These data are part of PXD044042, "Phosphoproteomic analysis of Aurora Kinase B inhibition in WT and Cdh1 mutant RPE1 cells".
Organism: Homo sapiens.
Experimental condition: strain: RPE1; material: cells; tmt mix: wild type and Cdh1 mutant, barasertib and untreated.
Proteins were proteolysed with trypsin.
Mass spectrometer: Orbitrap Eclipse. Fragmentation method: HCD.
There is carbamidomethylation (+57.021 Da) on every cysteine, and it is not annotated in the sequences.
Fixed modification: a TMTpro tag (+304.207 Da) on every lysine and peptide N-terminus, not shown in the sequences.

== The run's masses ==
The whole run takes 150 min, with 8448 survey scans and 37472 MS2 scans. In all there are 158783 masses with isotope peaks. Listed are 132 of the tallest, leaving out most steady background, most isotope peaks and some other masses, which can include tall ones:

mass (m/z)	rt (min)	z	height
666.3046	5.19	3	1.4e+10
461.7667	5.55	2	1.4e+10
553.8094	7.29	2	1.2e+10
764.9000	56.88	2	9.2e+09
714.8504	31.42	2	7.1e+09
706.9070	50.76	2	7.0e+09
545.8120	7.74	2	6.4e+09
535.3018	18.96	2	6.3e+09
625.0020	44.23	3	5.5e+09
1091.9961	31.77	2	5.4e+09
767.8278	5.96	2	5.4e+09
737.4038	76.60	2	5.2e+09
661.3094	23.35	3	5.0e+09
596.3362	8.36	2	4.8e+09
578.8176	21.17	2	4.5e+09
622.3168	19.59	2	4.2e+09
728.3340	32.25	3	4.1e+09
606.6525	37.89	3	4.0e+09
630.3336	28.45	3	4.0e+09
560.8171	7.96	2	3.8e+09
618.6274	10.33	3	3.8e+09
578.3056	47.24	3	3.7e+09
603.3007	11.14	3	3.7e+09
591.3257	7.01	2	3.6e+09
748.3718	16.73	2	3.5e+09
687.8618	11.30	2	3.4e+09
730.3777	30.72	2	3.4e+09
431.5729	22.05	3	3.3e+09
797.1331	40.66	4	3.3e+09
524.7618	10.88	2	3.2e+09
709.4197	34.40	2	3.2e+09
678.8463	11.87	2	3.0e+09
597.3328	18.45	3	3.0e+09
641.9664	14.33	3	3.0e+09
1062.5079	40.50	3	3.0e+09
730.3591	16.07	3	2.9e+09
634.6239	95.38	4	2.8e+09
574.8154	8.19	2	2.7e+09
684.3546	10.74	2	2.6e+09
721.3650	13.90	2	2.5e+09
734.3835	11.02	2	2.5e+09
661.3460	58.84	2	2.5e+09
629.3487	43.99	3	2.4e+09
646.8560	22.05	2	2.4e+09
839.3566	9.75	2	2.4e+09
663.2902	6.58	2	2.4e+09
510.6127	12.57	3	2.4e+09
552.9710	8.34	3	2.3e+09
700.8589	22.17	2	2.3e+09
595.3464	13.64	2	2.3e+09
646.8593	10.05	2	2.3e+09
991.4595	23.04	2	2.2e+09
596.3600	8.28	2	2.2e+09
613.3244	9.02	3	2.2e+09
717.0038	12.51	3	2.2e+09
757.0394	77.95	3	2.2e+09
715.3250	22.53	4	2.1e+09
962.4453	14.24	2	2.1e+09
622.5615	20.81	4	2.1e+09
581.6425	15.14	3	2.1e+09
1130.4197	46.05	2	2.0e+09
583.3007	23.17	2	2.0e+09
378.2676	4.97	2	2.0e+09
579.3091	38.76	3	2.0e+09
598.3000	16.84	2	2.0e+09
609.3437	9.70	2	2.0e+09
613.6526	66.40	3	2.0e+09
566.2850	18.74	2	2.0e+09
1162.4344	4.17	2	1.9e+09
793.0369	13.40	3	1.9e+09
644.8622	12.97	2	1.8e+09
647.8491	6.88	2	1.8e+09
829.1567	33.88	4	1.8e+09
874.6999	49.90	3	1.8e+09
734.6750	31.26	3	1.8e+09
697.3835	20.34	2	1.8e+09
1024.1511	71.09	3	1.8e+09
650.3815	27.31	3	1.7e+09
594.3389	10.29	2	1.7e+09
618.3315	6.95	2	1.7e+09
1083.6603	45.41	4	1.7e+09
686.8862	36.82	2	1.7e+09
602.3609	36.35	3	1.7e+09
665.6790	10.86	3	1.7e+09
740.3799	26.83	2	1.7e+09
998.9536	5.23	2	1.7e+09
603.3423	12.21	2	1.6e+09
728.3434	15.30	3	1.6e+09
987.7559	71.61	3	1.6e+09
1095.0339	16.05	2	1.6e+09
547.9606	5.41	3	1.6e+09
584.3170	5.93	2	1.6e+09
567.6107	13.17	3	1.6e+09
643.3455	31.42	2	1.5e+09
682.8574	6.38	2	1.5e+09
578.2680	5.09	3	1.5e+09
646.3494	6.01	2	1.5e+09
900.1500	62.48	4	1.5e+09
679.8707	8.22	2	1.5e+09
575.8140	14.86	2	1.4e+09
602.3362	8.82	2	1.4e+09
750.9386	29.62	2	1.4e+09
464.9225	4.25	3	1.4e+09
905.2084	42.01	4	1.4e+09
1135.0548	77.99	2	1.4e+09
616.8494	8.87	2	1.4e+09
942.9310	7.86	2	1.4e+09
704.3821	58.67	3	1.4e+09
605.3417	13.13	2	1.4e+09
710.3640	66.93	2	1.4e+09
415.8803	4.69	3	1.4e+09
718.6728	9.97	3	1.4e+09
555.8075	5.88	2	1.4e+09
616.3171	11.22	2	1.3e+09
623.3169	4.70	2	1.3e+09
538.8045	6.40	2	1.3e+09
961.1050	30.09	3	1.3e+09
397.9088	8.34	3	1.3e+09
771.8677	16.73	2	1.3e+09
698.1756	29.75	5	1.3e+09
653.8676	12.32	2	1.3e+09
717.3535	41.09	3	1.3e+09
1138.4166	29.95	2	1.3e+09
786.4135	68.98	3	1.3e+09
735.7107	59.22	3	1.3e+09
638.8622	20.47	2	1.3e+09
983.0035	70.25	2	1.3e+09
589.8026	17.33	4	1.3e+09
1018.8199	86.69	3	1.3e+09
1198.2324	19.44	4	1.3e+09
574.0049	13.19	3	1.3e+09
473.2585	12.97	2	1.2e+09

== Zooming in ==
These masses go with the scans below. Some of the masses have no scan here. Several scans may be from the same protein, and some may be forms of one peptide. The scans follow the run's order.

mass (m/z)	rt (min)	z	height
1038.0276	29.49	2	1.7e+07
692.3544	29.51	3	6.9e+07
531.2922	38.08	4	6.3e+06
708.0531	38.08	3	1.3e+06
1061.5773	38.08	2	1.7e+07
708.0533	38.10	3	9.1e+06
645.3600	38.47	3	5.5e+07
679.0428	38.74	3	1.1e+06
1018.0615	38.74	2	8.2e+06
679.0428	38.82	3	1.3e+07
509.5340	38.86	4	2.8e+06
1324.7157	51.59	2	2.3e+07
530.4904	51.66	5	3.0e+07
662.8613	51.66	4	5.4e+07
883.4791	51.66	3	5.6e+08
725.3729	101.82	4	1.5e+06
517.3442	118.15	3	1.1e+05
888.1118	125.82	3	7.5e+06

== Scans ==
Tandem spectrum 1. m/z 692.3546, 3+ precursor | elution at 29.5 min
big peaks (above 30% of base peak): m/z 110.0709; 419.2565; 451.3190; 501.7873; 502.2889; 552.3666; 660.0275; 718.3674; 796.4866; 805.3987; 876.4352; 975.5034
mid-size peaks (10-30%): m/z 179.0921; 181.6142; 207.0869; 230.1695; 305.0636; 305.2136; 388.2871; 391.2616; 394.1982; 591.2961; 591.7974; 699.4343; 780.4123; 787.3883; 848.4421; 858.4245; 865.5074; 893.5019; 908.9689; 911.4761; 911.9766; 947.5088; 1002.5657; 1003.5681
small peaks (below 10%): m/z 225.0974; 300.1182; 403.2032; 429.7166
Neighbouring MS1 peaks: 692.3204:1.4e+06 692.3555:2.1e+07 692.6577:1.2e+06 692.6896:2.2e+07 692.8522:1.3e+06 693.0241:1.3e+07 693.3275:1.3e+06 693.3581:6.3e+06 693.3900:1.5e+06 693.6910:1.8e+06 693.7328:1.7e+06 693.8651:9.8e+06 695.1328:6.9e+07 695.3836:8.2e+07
Fragment ions: y1 +K (451.3190); y2 +T (552.3666); y3 +F (699.4343); y4 +P (796.4866); b1 +N (419.2565); b4 +PSD (718.3674); b5 +S (805.3987); b6 +A (876.4352); b7 +V (975.5034); y5-H3PO4 (865.5074); y6-H3PO4 (1002.5657); y6-H3PO4++ (501.7873); y7-NH3++ (591.7974); b5-H2O (787.3883); b6-H2O (858.4245); b9-H3PO4++ (591.2961); a1 (391.2616); a6 (848.4421); a7 (947.5088); int(PSD) (300.1182); int(HS(+79.97)) (305.0636); imm(H) (110.0709); whole tag (305.2136); y6-H3PO4 M+1 (1003.5681)
Possible sequences:
1. NPSDSAVHS(+79.97)PFTK (99%)
From: Ubiquitin-associated protein 2-like (UBAP2L, Q14157)

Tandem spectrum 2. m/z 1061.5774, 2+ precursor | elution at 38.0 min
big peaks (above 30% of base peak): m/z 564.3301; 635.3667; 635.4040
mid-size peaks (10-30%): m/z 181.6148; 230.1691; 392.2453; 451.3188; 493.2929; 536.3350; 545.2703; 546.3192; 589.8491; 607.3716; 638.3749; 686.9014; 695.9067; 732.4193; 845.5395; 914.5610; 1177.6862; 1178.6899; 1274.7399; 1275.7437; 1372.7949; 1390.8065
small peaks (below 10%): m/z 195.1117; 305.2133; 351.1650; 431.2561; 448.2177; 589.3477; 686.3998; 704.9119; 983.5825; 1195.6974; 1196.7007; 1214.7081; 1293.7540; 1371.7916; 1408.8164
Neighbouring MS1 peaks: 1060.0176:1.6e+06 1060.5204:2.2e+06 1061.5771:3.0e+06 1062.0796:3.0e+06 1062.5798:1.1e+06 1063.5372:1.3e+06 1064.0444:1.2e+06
Fragment ions: y1 +K (451.3188); y3 +PS (635.4040); y5 +PL (845.5395); b1 +S (392.2453); b2 +T (493.2929); b3 +A (564.3301); b4 +A (635.3667); b5 +P (732.4193); y6-H3PO4 (914.5610); y9-H3PO4 (1195.6974); b3-H2O (546.3192); a3 (536.3350); a4 (607.3716); int(PP) (195.1117); whole tag (305.2133); y9-H3PO4 M+1 (1196.7007)
Possible sequences:
1. STAAPPPPSS(+79.97)PLPSK (95%)
From: Ubiquitin-associated protein 2-like (UBAP2L, Q14157)

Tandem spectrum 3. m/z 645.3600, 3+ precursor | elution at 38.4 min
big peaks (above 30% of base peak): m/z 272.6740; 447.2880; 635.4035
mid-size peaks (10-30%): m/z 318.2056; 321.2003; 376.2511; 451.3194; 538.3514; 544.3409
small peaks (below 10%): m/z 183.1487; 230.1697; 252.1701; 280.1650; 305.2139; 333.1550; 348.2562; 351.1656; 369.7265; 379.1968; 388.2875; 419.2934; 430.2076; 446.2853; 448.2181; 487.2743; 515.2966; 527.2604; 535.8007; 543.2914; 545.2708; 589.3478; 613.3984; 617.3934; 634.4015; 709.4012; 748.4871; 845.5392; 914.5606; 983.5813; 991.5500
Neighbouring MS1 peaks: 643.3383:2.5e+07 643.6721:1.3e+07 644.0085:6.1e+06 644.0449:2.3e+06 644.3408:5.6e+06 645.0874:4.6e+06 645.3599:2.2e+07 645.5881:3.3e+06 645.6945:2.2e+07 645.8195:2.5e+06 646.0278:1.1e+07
Relative to scan 2, this peptide measures about 188.08 Da lighter. The peaks in common include scan 2's y1, y3 and y5. Shifted by that mass: scan 2's b3 to 376.2511 (b1 here), b4 to 447.2880 (b2 here), b5 to 544.3409 (b3 here).
Fragment ions: y1 +K (451.3194); y2 +S (538.3514); y3 +P (635.4035); y3++ (318.2056); y4 +L (748.4871); y5 +P (845.5392); b1 +A (376.2511); b2 +A (447.2880); b3 +P (544.3409); y3-H2O (617.3934); y6-H3PO4 (914.5606); b8-H3PO4 (991.5500); a1 (348.2562); a2 (419.2934); int(PPPS) (379.1968); whole tag (305.2139)
Possible sequences:
1. AAPPPPSS(+79.97)PLPSK (75%)
2. AAPPPPS(+79.97)SPLPSK (25%)
Positional isomers that this scan does not fully resolve.
From: Ubiquitin-associated protein 2-like (UBAP2L, Q14157)

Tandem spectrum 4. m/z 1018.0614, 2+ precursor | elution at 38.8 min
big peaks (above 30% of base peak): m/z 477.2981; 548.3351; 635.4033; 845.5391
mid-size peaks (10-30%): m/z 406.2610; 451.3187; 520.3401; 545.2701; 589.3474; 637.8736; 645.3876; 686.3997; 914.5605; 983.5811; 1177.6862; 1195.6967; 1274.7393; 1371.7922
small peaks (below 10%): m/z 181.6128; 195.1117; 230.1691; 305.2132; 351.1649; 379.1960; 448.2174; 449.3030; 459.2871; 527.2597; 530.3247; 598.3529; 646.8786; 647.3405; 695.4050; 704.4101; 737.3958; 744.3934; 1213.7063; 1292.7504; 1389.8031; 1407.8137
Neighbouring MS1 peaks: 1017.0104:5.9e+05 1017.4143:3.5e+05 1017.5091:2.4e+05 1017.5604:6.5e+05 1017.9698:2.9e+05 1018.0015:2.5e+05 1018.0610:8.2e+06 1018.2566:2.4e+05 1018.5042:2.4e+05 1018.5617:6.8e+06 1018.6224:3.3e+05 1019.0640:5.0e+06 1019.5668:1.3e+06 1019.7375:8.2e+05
Compared with scan 2, the neutral mass is about 87.03 Da lighter. Shared peaks include scan 2's y1, y3 and y5. Moved by the same mass: scan 2's b2 to 406.2610 (b1 here), b3 to 477.2981 (b2 here), b4 to 548.3351 (b3 here), b5 to 645.3876 (b4 here).
Fragment ions: y1 +K (451.3187); y3 +PS (635.4033); y5 +PL (845.5391); y9++ (647.3405); y11++ +PP (744.3934); b1 +T (406.2610); b2 +A (477.2981); b3 +A (548.3351); b4 +P (645.3876); y6-H3PO4 (914.5605); y9-H3PO4 (1195.6967); y9-H3PO4++ (598.3529); y10-H3PO4 (1292.7504); y10-H3PO4++ (646.8786); y11-H3PO4 (1389.8031); y11-H3PO4++ (695.4050); b2-H2O (459.2871); b3-H2O (530.3247); a2 (449.3030); a3 (520.3401); int(PP) (195.1117); int(PPPS) (379.1960); whole tag (305.2132)
Possible sequences:
1. TAAPPPPSS(+79.97)PLPSK (95%)
From: Ubiquitin-associated protein 2-like (UBAP2L, Q14157)

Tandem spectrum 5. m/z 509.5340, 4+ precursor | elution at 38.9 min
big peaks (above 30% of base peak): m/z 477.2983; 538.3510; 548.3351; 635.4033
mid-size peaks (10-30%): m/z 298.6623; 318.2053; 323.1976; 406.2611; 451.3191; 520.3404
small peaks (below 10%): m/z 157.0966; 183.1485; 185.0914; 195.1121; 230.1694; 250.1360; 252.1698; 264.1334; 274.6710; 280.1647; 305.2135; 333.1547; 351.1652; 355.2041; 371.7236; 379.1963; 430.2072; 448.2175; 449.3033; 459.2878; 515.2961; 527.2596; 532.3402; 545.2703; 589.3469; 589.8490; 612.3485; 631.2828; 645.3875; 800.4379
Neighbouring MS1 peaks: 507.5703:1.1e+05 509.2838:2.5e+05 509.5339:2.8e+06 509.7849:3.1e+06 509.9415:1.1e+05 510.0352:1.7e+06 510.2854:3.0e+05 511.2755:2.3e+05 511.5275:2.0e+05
The same neutral mass as scan 4, at another charge and at about the same time. Shared peaks include scan 4's b1, b2, b3, b4, y1 and y3.
Fragment ions: y1 +K (451.3191); y2 +S (538.3510); y3 +P (635.4033); y3++ (318.2053); b1 +T (406.2611); b2 +A (477.2983); b3 +A (548.3351); b4 +P (645.3875); b2-H2O (459.2878); a2 (449.3033); a3 (520.3404); int(PS-CO) (157.0966); int(PS) (185.0914); int(PP) (195.1121); int(PPPS) (379.1963); whole tag (305.2135)
Possible sequences:
1. TAAPPPPSS(+79.97)PLPSK (85%)
2. TAAPPPPS(+79.97)SPLPSK (15%)
Positional isomers that this scan does not fully resolve.
From: Ubiquitin-associated protein 2-like (UBAP2L, Q14157)

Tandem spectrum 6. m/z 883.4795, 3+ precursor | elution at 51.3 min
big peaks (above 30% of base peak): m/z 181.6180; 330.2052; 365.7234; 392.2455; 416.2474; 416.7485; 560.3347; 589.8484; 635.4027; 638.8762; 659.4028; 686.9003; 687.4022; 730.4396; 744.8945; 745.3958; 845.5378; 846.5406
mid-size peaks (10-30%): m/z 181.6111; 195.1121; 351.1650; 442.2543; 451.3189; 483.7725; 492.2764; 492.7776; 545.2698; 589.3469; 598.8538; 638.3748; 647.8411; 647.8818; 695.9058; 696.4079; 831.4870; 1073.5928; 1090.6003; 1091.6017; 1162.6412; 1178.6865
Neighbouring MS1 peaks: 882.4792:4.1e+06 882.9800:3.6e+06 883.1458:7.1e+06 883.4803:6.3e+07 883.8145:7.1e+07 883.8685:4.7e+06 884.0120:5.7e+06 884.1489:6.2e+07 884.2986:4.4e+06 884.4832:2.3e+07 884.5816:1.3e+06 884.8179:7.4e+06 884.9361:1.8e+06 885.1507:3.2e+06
Compared with scan 2, this peptide measures about 526.28 Da heavier. Shared peaks include that scan's b1, y1, y3 and y5. Moved by the same mass: that scan's b3 to 1090.6003 (b9 here).
Fragment ions: y1 +K (451.3189); y3 +PS (635.4027); y5 +PL (845.5378); b1 +S (392.2455); b3 +PA (560.3347); b4 +V (659.4028); b5 +A (730.4396); b6 +T (831.4870); b9 +STA (1090.6003); b9 M+1 (1091.6017)
Possible sequences:
1. SPAVATSTAAPPPPSS(+79.97)PLPSK (60%)
2. SPAVATSTAAPPPPS(+79.97)SPLPSK (15%)
3. SPAVATS(+79.97)TAAPPPPSSPLPSK (10%)
4. something else (15%)
Positional isomers that this scan does not fully resolve.
From: Ubiquitin-associated protein 2-like (UBAP2L, Q14157)

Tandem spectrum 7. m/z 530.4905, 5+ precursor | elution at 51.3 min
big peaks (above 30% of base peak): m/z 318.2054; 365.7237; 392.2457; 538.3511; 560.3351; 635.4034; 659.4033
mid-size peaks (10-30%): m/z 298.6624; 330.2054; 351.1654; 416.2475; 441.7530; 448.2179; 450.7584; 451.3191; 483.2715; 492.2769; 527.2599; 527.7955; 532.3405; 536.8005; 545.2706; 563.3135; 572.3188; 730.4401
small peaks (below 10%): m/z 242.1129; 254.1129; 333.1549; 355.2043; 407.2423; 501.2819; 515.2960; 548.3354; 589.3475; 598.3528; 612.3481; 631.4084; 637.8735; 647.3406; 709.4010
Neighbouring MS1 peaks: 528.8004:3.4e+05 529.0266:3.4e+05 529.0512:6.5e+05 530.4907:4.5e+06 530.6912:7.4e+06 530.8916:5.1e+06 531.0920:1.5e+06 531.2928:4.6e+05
Fragment ions: y1 +K (451.3191); y2 +S (538.3511); y3 +P (635.4034); y3++ (318.2054); b1 +S (392.2457); b3 +PA (560.3351); b4 +V (659.4033); b5 +A (730.4401); y9-H2O++ (598.3528); a3 (532.3405); a4 (631.4084)
Possible sequences:
1. SPAVATS(+79.97)TAAPPPPSSPLPSK (45%)
2. SPAVAT(+79.97)STAAPPPPSSPLPSK (35%)
3. SPAVATST(+79.97)AAPPPPSSPLPSK (5%)
4. something else (15%)
Positional isomers that this scan does not fully resolve.
From: Ubiquitin-associated protein 2-like (UBAP2L, Q14157)

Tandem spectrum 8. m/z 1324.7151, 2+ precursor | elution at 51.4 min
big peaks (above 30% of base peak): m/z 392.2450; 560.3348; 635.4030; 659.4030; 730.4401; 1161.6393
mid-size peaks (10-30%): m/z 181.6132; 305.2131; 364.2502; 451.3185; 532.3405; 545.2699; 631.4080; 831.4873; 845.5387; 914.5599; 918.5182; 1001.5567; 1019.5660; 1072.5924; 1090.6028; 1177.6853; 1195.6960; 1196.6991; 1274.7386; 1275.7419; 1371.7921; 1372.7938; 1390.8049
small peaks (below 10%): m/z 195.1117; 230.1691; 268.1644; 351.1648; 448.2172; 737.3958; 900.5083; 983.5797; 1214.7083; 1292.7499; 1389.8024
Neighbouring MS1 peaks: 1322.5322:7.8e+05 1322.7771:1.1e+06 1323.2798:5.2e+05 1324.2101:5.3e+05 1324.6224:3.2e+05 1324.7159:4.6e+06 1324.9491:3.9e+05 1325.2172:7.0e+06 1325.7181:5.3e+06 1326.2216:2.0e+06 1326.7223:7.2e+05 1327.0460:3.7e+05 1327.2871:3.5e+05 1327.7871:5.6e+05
Against scan 2, the neutral mass is about 526.28 Da heavier. The peaks in common include that scan's b1, y1, y3 and y5. Moved by the same mass: that scan's b2 to 1019.5660 (b8 here), b3 to 1090.6028 (b9 here), b4 to 1161.6393 (b10 here).
Fragment ions: y1 +K (451.3185); y3 +PS (635.4030); y5 +PL (845.5387); b1 +S (392.2450); b3 +PA (560.3348); b4 +V (659.4030); b5 +A (730.4401); b6 +T (831.4873); b7 +S (918.5182); b8 +T (1019.5660); b9 +A (1090.6028); b10 +A (1161.6393); y6-H3PO4 (914.5599); y9-H3PO4 (1195.6960); y10-H3PO4 (1292.7499); y11-H3PO4 (1389.8024); b7-H2O (900.5083); b8-H2O (1001.5567); b9-H2O (1072.5924); a1 (364.2502); a3 (532.3405); a4 (631.4080); int(PP) (195.1117); int(PAV) (268.1644); whole tag (305.2131); y9-H3PO4 M+1 (1196.6991); y11-H3PO4 M+1 (1390.8049)
Possible sequences:
1. SPAVATSTAAPPPPSS(+79.97)PLPSK (95%)
From: Ubiquitin-associated protein 2-like (UBAP2L, Q14157)

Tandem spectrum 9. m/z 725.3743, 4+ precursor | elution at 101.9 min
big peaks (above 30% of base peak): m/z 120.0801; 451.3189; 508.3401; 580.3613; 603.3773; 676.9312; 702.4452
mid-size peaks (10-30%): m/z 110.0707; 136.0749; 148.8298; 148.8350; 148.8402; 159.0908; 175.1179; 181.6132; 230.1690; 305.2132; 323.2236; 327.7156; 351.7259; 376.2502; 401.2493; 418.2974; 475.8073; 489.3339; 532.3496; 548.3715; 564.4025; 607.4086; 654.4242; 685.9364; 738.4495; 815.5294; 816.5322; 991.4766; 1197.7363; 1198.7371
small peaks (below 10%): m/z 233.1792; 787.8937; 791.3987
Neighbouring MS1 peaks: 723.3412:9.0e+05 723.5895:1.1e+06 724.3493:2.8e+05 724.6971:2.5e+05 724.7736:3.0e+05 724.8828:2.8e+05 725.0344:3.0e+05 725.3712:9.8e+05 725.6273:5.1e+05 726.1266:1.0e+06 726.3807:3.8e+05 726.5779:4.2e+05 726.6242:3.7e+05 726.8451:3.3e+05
Fragment ions: y1 +K (451.3189); y2 +G (508.3401); y3 +V (607.4086); y4 +M (738.4495); b1 +A (376.2502); b2 +I (489.3339); b3 +N (603.3773); b4 +V (702.4452); b5 +L (815.5294); imm(H) (110.0707); imm(W) (159.0908); whole tag (305.2132); b5 M+1 (816.5322)
Possible sequences:
1. AINVLLEGNPDTHS(+79.97)WEMVGK (60%)
2. AINVLLEGNPDT(+79.97)HSWEMVGK (30%)
Positional isomers that this scan does not fully resolve.
From: Ubiquitin-associated protein 2-like (UBAP2L, Q14157)

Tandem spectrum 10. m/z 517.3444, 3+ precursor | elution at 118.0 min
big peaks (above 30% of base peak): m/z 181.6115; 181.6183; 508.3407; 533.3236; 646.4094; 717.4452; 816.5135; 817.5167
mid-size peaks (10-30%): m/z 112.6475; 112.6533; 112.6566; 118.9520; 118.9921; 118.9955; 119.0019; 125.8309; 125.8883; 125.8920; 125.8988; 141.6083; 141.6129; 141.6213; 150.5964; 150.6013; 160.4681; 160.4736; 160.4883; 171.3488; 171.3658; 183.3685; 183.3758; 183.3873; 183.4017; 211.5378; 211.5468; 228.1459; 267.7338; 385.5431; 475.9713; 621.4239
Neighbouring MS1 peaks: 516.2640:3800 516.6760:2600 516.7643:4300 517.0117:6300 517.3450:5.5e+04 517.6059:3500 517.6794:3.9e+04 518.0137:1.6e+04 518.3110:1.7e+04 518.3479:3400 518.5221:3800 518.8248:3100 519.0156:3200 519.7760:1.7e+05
Fragment ions: y2 +GK (508.3407); y3 +L (621.4239); b2 +ID (533.3236); b3 +L (646.4094); b4 +A (717.4452); b5 +V (816.5135)
Possible sequences:
1. IDLAVLLGK (99%)
From: Ubiquitin-associated protein 2-like (UBAP2L, Q14157)

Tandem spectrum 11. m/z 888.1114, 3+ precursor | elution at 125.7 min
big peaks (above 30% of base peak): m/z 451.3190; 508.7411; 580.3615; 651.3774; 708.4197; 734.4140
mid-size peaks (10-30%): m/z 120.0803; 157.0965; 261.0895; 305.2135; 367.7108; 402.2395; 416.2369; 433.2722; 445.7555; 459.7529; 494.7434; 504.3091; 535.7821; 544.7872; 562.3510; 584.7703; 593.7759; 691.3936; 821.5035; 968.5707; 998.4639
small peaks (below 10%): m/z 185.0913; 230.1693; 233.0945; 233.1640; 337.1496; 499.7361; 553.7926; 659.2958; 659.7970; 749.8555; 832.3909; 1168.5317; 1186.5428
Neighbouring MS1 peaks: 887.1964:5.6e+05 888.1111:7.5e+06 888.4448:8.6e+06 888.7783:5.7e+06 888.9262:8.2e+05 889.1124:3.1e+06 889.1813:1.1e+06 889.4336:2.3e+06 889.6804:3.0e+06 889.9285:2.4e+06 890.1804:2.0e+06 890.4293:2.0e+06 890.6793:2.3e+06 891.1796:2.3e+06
Fragment ions: y1 +K (451.3190); y2 +E (580.3615); y3 +Q (708.4197); y4 +L (821.5035); y5 +F (968.5707); b1 +Q (433.2722); b2 +A (504.3091); b3 +F (651.3774); b4 +T(+79.97) (832.3909); y2-H2O (562.3510); y3-NH3 (691.3936); b4-H3PO4 (734.4140); b6-H2O (998.4639); b8-H2O (1186.5428); int(PS-CO) (157.0965); int(PS) (185.0913); int(TM) (233.0945); int(ME) (261.0895); imm(F) (120.0803); whole tag (305.2135)
Possible sequences:
1. QAFT(+79.97)PSSTMMEVFLQEK (99%)
From: Ubiquitin-associated protein 2-like (UBAP2L, Q14157)

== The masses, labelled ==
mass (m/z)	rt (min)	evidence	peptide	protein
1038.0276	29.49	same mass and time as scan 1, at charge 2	NPSDSAVHS(+79.97)PFTK	UBAP2L
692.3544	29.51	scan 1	NPSDSAVHS(+79.97)PFTK	UBAP2L
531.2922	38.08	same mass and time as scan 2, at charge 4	STAAPPPPSS(+79.97)PLPSK	UBAP2L
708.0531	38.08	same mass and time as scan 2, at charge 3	STAAPPPPSS(+79.97)PLPSK	UBAP2L
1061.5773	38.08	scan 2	STAAPPPPSS(+79.97)PLPSK	UBAP2L
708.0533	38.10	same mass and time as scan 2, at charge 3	STAAPPPPSS(+79.97)PLPSK	UBAP2L
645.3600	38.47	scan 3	AAPPPPSS(+79.97)PLPSK (site uncertain)	UBAP2L
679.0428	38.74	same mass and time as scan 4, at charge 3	TAAPPPPSS(+79.97)PLPSK	UBAP2L
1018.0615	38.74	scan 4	TAAPPPPSS(+79.97)PLPSK	UBAP2L
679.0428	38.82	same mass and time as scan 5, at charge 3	TAAPPPPSS(+79.97)PLPSK (site uncertain)	UBAP2L
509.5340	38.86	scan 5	TAAPPPPSS(+79.97)PLPSK (site uncertain)	UBAP2L
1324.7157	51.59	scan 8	SPAVATSTAAPPPPSS(+79.97)PLPSK	UBAP2L
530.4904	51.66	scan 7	SPAVATS(+79.97)TAAPPPPSSPLPSK (site uncertain)	UBAP2L
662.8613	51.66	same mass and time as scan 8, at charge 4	SPAVATSTAAPPPPSS(+79.97)PLPSK	UBAP2L
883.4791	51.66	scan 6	SPAVATSTAAPPPPSS(+79.97)PLPSK (site uncertain)	UBAP2L
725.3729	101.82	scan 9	AINVLLEGNPDTHS(+79.97)WEMVGK (site uncertain)	UBAP2L
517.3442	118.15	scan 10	IDLAVLLGK	UBAP2L
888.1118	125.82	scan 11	QAFT(+79.97)PSSTMMEVFLQEK	UBAP2L

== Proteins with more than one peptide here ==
- Scans 1, 2, 3, 4, 5, 6, 7, 8, 9, 10 and 11: 8 peptides of Ubiquitin-associated protein 2-like (UBAP2L, Q14157). These scans cover residues 82-101, 282-290, 408-420 and 422-459 of its 1087 residues.